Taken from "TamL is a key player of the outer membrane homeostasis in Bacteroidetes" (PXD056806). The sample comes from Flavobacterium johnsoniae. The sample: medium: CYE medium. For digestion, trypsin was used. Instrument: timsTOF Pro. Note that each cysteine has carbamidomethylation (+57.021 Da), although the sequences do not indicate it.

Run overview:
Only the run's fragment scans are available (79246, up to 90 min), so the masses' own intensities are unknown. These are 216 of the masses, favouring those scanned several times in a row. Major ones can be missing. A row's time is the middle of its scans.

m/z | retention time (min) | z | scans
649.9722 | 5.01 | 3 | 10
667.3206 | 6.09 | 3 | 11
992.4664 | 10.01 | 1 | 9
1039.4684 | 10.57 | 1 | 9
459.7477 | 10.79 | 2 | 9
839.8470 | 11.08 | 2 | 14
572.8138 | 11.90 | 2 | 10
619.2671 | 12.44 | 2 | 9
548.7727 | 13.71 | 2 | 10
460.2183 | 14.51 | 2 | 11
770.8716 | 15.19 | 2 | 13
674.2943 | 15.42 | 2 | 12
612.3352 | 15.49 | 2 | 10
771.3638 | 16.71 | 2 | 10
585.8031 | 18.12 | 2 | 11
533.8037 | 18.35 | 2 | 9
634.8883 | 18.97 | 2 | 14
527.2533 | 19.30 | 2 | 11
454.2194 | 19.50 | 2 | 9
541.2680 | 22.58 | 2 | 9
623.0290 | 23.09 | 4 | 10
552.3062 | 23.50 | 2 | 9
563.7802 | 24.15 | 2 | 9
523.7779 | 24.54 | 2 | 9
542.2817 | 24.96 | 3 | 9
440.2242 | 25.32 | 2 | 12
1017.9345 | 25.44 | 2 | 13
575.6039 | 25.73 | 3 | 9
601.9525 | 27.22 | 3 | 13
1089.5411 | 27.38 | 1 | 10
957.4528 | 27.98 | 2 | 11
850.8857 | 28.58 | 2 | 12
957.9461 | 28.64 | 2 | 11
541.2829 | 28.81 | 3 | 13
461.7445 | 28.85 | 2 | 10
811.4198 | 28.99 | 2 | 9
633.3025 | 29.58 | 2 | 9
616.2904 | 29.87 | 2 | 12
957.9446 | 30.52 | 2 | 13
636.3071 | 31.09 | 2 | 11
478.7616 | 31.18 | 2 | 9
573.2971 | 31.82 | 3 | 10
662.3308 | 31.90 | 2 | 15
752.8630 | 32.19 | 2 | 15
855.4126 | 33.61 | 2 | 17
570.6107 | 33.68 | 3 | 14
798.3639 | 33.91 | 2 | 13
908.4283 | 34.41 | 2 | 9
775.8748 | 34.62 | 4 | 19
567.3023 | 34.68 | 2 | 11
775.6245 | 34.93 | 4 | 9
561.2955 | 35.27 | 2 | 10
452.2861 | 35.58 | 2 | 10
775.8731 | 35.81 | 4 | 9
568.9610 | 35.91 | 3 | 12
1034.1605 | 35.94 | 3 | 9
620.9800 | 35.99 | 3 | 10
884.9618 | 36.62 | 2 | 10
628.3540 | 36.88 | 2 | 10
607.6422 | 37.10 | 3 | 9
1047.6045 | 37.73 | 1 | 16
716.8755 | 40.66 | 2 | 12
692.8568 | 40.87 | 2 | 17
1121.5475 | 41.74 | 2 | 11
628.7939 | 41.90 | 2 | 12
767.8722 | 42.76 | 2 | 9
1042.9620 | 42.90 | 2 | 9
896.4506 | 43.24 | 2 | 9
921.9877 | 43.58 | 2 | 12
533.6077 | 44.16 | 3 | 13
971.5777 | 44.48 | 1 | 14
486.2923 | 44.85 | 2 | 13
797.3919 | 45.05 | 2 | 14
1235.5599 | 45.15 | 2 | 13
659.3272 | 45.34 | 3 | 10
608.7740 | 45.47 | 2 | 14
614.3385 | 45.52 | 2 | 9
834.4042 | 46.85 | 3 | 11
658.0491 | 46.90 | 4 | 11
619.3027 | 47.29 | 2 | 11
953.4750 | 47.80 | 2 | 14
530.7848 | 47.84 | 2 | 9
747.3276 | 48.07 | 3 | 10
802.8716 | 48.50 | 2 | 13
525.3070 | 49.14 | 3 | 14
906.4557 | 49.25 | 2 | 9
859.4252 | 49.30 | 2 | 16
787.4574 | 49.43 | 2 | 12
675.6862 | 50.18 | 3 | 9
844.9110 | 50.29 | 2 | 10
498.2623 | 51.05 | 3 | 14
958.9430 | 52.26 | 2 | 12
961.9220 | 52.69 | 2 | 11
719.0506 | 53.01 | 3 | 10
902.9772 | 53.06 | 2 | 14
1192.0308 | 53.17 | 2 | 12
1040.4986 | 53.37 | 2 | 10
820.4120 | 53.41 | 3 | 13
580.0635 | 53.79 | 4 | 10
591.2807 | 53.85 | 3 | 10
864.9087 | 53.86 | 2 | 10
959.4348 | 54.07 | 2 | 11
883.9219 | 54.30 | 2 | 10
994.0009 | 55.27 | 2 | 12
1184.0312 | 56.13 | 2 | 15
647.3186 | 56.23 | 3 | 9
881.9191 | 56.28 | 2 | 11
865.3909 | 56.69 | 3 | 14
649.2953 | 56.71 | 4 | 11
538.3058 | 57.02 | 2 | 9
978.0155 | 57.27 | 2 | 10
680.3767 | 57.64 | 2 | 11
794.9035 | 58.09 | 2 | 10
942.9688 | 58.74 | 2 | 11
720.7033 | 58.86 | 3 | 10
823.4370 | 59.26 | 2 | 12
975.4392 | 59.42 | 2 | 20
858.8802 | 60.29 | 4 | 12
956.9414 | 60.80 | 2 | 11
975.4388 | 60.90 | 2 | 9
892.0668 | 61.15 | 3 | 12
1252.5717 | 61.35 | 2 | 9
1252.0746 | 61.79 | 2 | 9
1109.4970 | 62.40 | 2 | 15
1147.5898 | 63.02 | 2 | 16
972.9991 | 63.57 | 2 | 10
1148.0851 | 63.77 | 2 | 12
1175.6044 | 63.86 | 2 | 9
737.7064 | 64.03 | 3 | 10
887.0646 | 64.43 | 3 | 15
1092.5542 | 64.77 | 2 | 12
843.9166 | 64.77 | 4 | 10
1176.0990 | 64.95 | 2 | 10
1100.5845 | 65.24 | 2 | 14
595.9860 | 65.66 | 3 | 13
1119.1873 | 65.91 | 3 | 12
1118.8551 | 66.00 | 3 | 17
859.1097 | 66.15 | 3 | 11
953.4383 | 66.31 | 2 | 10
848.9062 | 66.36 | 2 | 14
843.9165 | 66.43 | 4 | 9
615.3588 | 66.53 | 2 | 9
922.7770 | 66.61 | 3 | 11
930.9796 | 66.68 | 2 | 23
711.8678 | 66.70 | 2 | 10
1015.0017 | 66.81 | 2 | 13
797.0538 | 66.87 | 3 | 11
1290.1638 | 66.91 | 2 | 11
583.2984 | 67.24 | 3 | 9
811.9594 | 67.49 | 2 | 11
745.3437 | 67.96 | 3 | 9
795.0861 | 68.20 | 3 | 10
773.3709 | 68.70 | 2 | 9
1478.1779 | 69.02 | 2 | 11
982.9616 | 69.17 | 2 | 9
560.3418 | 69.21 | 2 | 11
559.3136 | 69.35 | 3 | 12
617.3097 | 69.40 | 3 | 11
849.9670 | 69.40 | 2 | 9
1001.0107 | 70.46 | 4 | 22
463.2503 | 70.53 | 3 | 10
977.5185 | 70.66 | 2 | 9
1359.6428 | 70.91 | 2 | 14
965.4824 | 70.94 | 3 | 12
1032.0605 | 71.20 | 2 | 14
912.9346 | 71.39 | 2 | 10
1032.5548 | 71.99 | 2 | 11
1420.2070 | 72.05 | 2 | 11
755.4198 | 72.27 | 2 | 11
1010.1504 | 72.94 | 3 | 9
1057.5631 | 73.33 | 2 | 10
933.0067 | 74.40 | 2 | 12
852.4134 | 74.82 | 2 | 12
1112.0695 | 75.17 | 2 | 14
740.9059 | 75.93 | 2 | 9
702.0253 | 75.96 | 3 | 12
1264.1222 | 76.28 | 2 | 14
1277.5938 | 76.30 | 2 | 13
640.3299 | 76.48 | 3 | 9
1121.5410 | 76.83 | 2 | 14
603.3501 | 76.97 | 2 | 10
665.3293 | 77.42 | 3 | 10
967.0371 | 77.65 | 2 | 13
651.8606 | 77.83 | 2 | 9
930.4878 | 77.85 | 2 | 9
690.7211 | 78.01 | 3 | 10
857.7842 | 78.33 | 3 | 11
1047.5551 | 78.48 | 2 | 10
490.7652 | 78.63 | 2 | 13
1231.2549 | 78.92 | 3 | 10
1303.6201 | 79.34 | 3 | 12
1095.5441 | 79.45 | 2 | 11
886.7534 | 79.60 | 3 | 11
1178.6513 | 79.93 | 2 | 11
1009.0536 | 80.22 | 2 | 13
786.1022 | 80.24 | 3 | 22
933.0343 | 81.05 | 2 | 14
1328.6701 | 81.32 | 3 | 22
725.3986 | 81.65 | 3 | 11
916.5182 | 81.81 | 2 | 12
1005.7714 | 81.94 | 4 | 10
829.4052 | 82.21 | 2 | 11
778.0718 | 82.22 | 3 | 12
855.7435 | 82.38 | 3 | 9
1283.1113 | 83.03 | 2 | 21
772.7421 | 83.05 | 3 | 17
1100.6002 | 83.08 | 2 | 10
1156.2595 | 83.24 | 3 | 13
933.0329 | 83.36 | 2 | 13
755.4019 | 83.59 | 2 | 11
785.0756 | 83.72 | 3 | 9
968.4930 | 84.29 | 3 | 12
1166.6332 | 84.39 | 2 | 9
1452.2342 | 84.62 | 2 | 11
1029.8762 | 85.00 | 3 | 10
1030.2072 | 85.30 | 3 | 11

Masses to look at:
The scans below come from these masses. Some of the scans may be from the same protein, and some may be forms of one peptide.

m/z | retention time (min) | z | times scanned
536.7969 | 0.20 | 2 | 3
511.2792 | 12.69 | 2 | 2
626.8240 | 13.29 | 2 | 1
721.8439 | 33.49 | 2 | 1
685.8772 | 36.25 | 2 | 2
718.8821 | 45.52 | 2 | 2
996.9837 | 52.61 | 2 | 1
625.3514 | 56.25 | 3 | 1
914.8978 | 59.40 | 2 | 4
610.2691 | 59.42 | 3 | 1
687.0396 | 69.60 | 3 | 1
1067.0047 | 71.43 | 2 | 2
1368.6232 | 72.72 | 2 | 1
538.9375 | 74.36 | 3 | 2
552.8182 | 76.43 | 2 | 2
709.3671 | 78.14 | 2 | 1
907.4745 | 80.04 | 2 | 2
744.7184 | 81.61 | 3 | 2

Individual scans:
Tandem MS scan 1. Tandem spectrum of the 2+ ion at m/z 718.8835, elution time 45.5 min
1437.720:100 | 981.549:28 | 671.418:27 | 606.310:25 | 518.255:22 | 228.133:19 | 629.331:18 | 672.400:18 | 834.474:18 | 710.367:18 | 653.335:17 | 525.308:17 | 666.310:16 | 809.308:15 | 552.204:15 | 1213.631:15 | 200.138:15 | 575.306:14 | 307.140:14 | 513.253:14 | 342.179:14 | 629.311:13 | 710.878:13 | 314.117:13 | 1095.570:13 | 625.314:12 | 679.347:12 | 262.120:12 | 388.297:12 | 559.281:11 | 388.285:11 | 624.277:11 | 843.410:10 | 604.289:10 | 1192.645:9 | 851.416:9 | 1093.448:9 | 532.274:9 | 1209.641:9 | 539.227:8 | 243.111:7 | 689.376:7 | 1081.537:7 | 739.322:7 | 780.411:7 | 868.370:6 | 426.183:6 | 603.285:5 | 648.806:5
Fragment assignments: 200.138 = a2 | 228.133 = b2 | 342.179 = b3 | 388.297 = y3 | 525.308 = internal-PADIK | 539.227 = internal-NNFY | 603.285 = b5 | 653.335 = y11-NH3++ | 671.418 = y6 | 710.367 = parent-NH3++ | 834.474 = y7 | 981.549 = y8 | 1095.570 = y9 | 1209.641 = y10
Top candidate: NLNNFYPADIKK
Assignment confidence: 0.99
Other candidates: none close

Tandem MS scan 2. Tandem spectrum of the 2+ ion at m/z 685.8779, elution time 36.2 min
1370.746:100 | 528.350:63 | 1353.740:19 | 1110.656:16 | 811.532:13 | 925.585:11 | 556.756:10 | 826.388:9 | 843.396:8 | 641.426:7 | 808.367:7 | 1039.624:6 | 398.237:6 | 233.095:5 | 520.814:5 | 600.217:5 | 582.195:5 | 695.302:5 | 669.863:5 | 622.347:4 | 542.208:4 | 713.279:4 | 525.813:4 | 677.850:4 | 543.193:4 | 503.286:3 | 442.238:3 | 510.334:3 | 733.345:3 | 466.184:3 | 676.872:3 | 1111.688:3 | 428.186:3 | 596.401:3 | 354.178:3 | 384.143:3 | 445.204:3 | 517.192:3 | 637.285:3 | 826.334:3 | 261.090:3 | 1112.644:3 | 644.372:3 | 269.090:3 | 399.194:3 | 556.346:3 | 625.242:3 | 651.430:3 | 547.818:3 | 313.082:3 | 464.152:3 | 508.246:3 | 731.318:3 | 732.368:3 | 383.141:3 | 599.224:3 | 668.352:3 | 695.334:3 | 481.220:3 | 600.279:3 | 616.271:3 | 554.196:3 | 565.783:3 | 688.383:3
Fragment assignments: 233.095 = a2 | 261.090 = b2 | 398.237 = internal-NGLI | 399.194 = internal-NNGL | 528.350 = y5 | 542.208 = b5-H2O | 543.193 = b5-NH3 | 599.224 = b6-H2O | 600.217 = b6-NH3 | 641.426 = y6 | 676.872 = parent-H2O++ | 713.279 = b7-NH3 | 811.532 = y8 | 826.388 = b8-NH3 | 843.396 = b8 | 925.585 = y9 | 1039.624 = y10 | 1110.656 = y11 | 1370.746 = parent
Top candidate: EMANNGLIPGVKK
Assignment confidence: 0.99
Other candidates: none close

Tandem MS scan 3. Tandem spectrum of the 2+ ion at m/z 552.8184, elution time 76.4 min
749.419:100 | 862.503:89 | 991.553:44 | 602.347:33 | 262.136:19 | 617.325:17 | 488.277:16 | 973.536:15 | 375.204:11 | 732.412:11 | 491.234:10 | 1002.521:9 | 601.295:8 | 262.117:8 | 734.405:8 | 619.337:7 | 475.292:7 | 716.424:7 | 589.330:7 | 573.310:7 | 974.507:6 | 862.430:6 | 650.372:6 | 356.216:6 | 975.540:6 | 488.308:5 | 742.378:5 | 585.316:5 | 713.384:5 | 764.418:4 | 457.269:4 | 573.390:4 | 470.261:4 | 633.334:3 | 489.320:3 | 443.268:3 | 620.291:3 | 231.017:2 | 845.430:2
Fragment assignments: 262.117 = internal-FN | 262.136 = y2 | 356.216 = b3 | 375.204 = internal-LFN | 488.308 = y4 | 585.316 = y5-NH3 | 589.330 = a5 | 602.347 = y5 | 617.325 = b5 | 713.384 = b6-NH3 | 749.419 = y6 | 862.503 = y7 | 973.536 = y8-H2O | 974.507 = y8-NH3 | 991.553 = y8
Top candidate: IELFNILDK
Assignment confidence: 0.99
Other candidates: none close

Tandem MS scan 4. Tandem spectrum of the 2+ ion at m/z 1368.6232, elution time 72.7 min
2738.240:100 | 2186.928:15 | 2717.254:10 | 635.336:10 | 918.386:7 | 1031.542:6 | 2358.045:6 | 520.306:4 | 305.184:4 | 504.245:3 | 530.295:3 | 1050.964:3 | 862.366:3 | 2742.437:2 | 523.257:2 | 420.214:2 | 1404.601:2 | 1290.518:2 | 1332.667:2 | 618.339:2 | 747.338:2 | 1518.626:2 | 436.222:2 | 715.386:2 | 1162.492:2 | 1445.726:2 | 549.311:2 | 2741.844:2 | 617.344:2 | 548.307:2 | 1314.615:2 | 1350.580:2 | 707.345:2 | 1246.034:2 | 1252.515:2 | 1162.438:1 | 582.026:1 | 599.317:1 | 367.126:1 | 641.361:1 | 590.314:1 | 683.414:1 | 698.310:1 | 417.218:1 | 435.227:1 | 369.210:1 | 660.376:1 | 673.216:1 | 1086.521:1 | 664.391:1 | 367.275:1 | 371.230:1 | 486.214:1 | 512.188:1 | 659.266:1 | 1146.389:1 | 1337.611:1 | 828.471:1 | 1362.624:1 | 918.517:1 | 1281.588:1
Fragment assignments: no assignments
Top candidate: unidentified
Seems to contain ions of: YTIGLSPLADNADIENEGDYYDSAK, charge 2, m/z 1367.62; its peaks: 305.184 = y3 | 435.227 = b4 | 548.307 = b5 | 635.336 = b6 | 918.386 = y8 | 1031.542 = b10 | 1290.518 = y11 | 1518.626 = y13 | 2186.928 = y20

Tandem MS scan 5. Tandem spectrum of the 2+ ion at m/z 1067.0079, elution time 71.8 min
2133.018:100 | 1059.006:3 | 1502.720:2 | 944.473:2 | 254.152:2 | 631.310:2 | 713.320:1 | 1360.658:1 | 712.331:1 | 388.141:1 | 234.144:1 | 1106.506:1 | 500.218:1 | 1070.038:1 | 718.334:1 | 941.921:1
Fragment assignments: 234.144 = y2 | 500.218 = b5-H2O | 631.310 = b6 | 712.331 = y6 | 718.334 = b7 | 941.921 = b17-NH3++ | 1502.720 = y13 | 2133.018 = parent
Top candidate: MDLSAISAFEEVKNSNYSK
Assignment confidence: 0.60
Other candidates: none of these, 0.40

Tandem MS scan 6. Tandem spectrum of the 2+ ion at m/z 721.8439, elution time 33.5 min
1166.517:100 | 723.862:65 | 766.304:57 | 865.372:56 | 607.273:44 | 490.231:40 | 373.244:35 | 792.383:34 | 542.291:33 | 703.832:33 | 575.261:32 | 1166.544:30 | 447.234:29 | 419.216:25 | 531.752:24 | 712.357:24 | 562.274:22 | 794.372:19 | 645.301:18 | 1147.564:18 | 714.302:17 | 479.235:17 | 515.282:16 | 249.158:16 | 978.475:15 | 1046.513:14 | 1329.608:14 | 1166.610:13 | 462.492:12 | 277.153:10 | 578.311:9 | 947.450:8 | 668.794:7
Fragment assignments: 249.158 = a2 | 277.153 = b2 | 531.752 = y9-NH3++ | 575.261 = y10-NH3++ | 578.311 = b5 | 766.304 = y6 | 865.372 = y7 | 978.475 = y8 | 1166.544 = y10 | 1329.608 = y11
Top candidate: IYSTLVCENSEK
Assignment confidence: 0.90
Other candidates: none close

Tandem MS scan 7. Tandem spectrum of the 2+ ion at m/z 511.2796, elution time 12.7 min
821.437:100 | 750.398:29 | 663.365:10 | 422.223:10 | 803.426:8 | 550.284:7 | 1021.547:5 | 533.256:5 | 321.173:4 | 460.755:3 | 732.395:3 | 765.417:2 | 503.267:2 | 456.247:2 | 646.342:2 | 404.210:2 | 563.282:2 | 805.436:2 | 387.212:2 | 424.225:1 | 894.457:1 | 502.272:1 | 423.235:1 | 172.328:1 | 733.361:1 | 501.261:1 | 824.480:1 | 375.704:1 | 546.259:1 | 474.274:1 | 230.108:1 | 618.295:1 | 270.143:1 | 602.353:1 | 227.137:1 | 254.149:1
Fragment assignments: 254.149 = b3-H2O | 321.173 = y3 | 375.704 = y7++ | 404.210 = y4-H2O | 422.223 = y4 | 460.755 = y9++ | 502.272 = parent-H2O++ | 533.256 = y5-NH3 | 550.284 = y5 | 646.342 = y6-NH3 | 663.365 = y6 | 732.395 = y7-H2O | 733.361 = y7-NH3 | 750.398 = y7 | 803.426 = y8-H2O | 821.437 = y8 | 1021.547 = parent
Top candidate: TVASLQTSSK
Assignment confidence: 0.99
Other candidates: none close
Another precursor seems to contribute: KEYAALEAK, charge 2, m/z 511.78; its peaks: 563.282 = b5 | 602.353 = y6 | 765.417 = y7 | 894.457 = y8

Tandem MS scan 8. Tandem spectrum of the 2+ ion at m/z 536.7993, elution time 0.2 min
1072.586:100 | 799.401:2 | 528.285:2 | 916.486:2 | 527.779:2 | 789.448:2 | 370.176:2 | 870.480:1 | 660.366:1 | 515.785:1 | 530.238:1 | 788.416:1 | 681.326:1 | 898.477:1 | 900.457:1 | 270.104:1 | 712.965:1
Fragment assignments: 528.285 = parent-NH3++ | 660.366 = y6 | 681.326 = b6-NH3 | 788.416 = y7 | 799.401 = b7 | 870.480 = a8 | 898.477 = b8 | 916.486 = y8 | 1072.586 = parent
Top candidate: RQQVGETVR
Assignment confidence: 0.90
Other candidates: none close

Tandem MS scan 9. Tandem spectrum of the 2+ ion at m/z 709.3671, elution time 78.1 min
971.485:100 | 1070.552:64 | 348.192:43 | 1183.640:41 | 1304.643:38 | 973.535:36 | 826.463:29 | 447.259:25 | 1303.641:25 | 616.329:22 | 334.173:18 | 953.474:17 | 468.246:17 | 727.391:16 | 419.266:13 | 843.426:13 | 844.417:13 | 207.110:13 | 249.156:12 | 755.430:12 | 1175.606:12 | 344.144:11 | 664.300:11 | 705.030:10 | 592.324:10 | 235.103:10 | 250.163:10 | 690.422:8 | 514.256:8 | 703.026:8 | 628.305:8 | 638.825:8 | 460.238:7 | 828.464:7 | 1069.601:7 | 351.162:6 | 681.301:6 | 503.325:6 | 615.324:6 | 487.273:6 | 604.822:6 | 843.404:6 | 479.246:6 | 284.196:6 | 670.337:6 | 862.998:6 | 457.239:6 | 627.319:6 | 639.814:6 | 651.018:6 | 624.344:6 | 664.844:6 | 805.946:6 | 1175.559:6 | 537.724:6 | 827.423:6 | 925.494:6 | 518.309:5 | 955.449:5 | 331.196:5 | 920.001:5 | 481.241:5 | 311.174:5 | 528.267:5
Fragment assignments: 348.192 = b3 | 419.266 = a4 | 447.259 = b4 | 468.246 = y4 | 592.324 = y10++ | 843.426 = y7 | 953.474 = y8-H2O | 971.485 = y8 | 1070.552 = y9 | 1183.640 = y10
Top candidate: SFLVQDFLASYK
Assignment confidence: 0.90
Other candidates: none close

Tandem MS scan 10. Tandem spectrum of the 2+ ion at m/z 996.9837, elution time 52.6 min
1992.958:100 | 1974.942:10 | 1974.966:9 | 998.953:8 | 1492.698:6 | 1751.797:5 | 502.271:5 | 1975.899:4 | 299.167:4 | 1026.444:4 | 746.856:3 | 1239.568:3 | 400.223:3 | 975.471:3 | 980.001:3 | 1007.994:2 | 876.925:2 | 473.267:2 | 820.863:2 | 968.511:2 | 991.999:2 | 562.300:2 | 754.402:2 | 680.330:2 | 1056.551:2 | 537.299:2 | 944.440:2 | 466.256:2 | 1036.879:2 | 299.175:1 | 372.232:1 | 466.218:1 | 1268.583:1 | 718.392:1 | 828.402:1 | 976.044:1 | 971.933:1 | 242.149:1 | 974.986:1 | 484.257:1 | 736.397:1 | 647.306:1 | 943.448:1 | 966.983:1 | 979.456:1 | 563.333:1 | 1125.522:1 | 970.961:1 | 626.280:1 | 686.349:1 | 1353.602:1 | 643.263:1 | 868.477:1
Fragment assignments: 242.149 = b3 | 400.223 = b5 | 626.280 = y10-NH3++ | 1268.583 = y10 | 1751.797 = y15 | 1992.958 = parent
Top candidate: AIGSAIPDFTYSFTNNFK
Assignment confidence: 0.25
Other candidates: none of these, 0.75

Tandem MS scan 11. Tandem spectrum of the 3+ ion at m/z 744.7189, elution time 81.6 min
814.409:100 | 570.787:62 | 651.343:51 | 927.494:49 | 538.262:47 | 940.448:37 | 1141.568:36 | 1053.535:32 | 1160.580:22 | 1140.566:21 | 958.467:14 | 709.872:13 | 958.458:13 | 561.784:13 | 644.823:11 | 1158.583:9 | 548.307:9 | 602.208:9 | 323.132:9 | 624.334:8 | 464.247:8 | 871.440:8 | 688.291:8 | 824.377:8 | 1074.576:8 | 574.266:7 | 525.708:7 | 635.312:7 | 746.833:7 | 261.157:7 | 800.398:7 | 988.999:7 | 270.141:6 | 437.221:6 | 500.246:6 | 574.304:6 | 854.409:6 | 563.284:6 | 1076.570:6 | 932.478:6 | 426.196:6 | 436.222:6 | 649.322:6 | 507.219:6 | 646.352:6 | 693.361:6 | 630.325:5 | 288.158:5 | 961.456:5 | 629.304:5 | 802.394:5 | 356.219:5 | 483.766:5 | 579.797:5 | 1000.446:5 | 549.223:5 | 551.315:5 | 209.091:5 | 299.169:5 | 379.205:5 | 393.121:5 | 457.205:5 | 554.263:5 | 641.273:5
Fragment assignments: 261.157 = y2 | 288.158 = internal-SLS | 457.205 = internal-NDNL | 464.247 = y7++ | 538.262 = y4 | 554.263 = internal-YLYN | 630.325 = y16+++ | 651.343 = y5 | 800.398 = b7 | 814.409 = y6 | 854.409 = b8-NH3 | 871.440 = b8 | 927.494 = y7 | 940.448 = b9-H2O | 958.467 = b9 | 1053.535 = b10-H2O | 1074.576 = y8 | 1140.566 = b11-H2O | 1141.568 = b11-NH3 | 1158.583 = b11
Top candidate: FPVNDNLASLSFLYLYNNK
Assignment confidence: 0.99
Other candidates: none close

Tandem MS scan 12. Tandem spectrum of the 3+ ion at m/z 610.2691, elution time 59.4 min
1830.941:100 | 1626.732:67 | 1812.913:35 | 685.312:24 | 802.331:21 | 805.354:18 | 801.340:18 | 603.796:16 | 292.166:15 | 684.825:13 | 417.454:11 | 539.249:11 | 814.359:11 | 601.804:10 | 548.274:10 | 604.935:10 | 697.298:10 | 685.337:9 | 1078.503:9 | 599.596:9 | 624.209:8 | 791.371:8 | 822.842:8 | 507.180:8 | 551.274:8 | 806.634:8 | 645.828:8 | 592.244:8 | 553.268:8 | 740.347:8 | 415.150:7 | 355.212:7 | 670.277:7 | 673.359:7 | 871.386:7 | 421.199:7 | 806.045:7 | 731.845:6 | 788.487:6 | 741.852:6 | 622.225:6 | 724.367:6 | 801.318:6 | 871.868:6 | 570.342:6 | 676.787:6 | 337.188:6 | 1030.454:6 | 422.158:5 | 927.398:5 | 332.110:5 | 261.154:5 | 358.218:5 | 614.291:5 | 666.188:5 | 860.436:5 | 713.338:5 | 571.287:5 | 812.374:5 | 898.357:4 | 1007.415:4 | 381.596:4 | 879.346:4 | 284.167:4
Fragment assignments: 261.154 = y2 | 332.110 = b3 | 422.158 = internal-EEY | 539.249 = y8++ | 571.287 = y4 | 624.209 = b5 | 684.825 = y10++ | 740.347 = y11-H2O++ | 801.340 = y6 | 805.354 = y12-NH3++ | 871.386 = y13++ | 898.357 = b7-NH3 | 1626.732 = y12
Top candidate: SDEEYKYIDDYFNK
Assignment confidence: 0.99
Other candidates: none close

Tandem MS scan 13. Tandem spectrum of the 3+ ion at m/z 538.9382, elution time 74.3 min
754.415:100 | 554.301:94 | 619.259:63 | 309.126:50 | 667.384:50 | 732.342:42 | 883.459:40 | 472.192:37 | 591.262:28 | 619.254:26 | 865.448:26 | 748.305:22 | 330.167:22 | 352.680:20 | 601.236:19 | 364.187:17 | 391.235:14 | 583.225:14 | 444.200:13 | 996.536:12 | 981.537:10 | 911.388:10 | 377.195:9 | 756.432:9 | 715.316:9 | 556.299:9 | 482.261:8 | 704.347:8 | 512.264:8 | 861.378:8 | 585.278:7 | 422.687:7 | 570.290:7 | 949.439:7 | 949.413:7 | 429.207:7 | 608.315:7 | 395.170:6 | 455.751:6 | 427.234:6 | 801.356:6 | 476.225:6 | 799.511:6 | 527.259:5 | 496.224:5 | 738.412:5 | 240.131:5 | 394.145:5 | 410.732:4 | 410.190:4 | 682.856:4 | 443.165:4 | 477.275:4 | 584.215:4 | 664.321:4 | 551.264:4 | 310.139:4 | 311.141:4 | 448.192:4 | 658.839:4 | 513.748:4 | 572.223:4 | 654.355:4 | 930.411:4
Fragment assignments: 309.126 = b3 | 310.139 = b5++ | 330.167 = internal-LES | 364.187 = internal-SLY | 391.235 = y3 | 422.687 = b7-NH3++ | 444.200 = a4 | 448.192 = internal-HYF | 472.192 = b4 | 554.301 = y4 | 591.262 = a5 | 619.259 = b5 | 667.384 = y5 | 704.347 = a6 | 715.316 = b6-NH3 | 732.342 = b6 | 754.415 = y6 | 861.378 = b7 | 865.448 = y7-H2O | 883.459 = y7 | 930.411 = b8-H2O | 996.536 = y8
Top candidate: GNHYFLESLYMLK
Assignment confidence: 0.99
Other candidates: none close

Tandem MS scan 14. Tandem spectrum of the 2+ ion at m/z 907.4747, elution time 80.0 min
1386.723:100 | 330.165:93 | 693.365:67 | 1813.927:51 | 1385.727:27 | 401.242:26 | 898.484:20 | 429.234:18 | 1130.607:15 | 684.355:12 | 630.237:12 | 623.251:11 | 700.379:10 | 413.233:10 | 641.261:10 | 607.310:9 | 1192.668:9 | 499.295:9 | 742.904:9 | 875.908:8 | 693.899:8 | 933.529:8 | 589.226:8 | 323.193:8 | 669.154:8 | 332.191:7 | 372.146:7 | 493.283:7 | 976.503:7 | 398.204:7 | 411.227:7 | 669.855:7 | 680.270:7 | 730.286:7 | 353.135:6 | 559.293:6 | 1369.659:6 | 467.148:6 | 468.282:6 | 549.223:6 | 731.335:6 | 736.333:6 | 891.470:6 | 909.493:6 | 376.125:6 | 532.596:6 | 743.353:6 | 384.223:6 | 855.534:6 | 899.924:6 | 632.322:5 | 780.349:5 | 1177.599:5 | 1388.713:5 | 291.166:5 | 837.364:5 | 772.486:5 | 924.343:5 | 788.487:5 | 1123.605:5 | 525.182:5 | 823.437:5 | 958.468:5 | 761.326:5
Fragment assignments: 330.165 = b3 | 401.242 = a4 | 411.227 = b4-H2O | 429.234 = b4 | 684.355 = b7 | 693.365 = y12++ | 742.904 = y13++ | 898.484 = parent-H2O++ | 1130.607 = y9 | 1385.727 = y12
Top candidate: TLDVPGTGVFQYITFR
Assignment confidence: 0.60
Other candidates: none of these, 0.40

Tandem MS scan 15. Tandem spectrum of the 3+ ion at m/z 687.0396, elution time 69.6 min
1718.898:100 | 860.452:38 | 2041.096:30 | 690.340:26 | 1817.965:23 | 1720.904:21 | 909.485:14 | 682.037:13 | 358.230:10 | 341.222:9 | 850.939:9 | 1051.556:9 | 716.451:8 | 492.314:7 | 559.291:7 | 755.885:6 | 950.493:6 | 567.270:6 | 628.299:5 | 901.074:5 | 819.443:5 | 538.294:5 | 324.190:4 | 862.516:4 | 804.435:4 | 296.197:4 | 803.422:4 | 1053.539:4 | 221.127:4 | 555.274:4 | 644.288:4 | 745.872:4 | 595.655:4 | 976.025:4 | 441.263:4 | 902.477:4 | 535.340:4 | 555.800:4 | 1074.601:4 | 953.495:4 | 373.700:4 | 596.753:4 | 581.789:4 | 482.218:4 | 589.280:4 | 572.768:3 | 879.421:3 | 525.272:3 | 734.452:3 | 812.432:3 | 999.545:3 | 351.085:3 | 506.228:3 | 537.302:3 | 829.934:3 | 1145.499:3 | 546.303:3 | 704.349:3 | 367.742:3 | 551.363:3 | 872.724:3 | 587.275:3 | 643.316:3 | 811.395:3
Fragment assignments: no assignments
Top candidate: unknown

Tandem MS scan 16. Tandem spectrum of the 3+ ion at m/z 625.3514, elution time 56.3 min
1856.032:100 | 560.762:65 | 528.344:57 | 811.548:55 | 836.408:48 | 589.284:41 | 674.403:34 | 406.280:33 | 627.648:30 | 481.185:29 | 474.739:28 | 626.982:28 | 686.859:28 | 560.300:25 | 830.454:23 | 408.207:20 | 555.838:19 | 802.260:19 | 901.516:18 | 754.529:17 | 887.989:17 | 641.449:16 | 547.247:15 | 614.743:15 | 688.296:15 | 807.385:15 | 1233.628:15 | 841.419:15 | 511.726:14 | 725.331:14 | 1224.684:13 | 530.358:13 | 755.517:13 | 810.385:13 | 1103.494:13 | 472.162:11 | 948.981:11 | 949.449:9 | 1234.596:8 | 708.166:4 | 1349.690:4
Fragment assignments: 406.280 = y8++ | 528.344 = y5 | 555.838 = y11++ | 560.762 = b10++ | 754.529 = y7 | 811.548 = y8 | 887.989 = y16++ | 949.449 = b8 | 1103.494 = b10-NH3 | 1224.684 = y12-NH3 | 1233.628 = b11
Top candidate: VTFREMANNGLIPGVKK
Assignment confidence: 0.90
Other candidates: none close

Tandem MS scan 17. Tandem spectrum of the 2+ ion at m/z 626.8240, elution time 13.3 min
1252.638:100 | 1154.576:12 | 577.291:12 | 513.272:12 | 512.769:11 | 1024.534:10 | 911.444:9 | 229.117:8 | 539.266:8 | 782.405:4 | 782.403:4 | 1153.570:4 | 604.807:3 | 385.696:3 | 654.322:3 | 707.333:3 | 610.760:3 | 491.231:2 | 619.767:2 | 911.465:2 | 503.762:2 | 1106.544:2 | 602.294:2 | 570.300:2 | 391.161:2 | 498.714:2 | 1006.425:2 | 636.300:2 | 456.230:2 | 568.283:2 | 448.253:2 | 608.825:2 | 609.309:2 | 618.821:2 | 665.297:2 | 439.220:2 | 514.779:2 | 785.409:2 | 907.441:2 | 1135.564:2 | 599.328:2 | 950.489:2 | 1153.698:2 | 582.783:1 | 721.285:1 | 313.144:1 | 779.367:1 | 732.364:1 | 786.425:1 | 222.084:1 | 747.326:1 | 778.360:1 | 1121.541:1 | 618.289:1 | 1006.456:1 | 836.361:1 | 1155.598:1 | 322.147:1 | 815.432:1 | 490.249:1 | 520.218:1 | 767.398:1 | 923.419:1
Fragment assignments: 229.117 = b2 | 439.220 = y3 | 456.230 = y7++ | 503.762 = y8-H2O++ | 512.769 = y8++ | 513.272 = y8++ M+1 | 568.283 = y9-H2O++ | 577.291 = y9++ | 599.328 = b5 | 636.300 = y5-H2O | 654.322 = y5 | 782.405 = y6 | 911.444 = y7 | 1024.534 = y8 | 1106.544 = b9 | 1135.564 = y9-H2O | 1153.570 = y9 | 1252.638 = parent
Top candidate: VELEKNTYEK
Assignment confidence: 0.99
Other candidates: none close

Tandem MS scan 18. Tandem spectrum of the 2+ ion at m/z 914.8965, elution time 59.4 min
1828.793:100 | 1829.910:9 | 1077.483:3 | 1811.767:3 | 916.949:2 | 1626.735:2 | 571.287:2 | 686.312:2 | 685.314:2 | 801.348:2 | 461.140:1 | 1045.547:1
The same neutral mass as scan 12, in a different charge state and at about the same time. Recurring here: scan 12's y4, y6 and y12.
Fragment assignments: 571.287 = y4 | 686.312 = y5 | 801.348 = y6 | 1077.483 = y8 | 1626.735 = y12 | 1828.793 = parent
Top candidate: SDEEYKYIDDYFNK
Assignment confidence: 0.90
Other candidates: none close

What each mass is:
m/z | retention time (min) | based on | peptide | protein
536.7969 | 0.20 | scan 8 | RQQVGETVR | mraY
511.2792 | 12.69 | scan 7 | TVASLQTSSK | DUF4295 domain-containing protein (A0A1M5JJE6)
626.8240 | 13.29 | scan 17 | VELEKNTYEK | Uncharacterized protein (A0A1M5SST7)
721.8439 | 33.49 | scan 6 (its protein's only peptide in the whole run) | IYSTLVCENSEK | Candidate beta-glycosyltransferase Glycosyltransferase family 2 (A5FN38) (rests on one peptide)
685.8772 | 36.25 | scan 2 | EMANNGLIPGVKK | rpsN
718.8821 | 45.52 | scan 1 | NLNNFYPADIKK | Uncharacterized protein (A0A1M5SST7)
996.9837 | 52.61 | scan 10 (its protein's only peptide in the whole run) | AIGSAIPDFTYSFTNNFK (only a guess) | SusC/RagA family TonB-linked outer membrane protein (A0A1J7BN15), if the peptide is right (rests on one peptide)
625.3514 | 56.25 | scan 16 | VTFREMANNGLIPGVKK | rpsN
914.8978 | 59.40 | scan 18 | SDEEYKYIDDYFNK | Uncharacterized protein (A0A1M5SST7)
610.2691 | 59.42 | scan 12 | SDEEYKYIDDYFNK | Uncharacterized protein (A0A1M5SST7)
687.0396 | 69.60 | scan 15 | unassigned | -
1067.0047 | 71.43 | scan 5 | MDLSAISAFEEVKNSNYSK (uncertain) | Na+/proline symporter (A0A1M5J4D0), if the peptide is right
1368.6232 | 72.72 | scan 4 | unassigned | -
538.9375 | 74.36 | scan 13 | GNHYFLESLYMLK | Uncharacterized protein (A0A1M5SST7)
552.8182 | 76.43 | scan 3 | IELFNILDK | Uncharacterized protein (A0A1M5SST7)
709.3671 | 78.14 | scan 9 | SFLVQDFLASYK | Uncharacterized protein (A0A1M5SST7)
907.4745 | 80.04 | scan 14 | TLDVPGTGVFQYITFR (uncertain) | mraY, if the peptide is right
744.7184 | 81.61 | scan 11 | FPVNDNLASLSFLYLYNNK | Uncharacterized protein (A0A1M5SST7)

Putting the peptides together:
- Scans 1, 3, 9, 11, 12, 13, 17 and 18: 7 peptides of Uncharacterized protein (SAMN05444388_110120, A0A1M5SST7). These scans cover residues 40-48, 197-210, 236-247, 273-285, 306-324, 450-461 and 471-480 of its 514 residues.
- Scans 2 and 16: 2 peptides of Small ribosomal subunit protein uS14 (rpsN, A5FN08). These scans cover residues 70-86 of its 89 residues.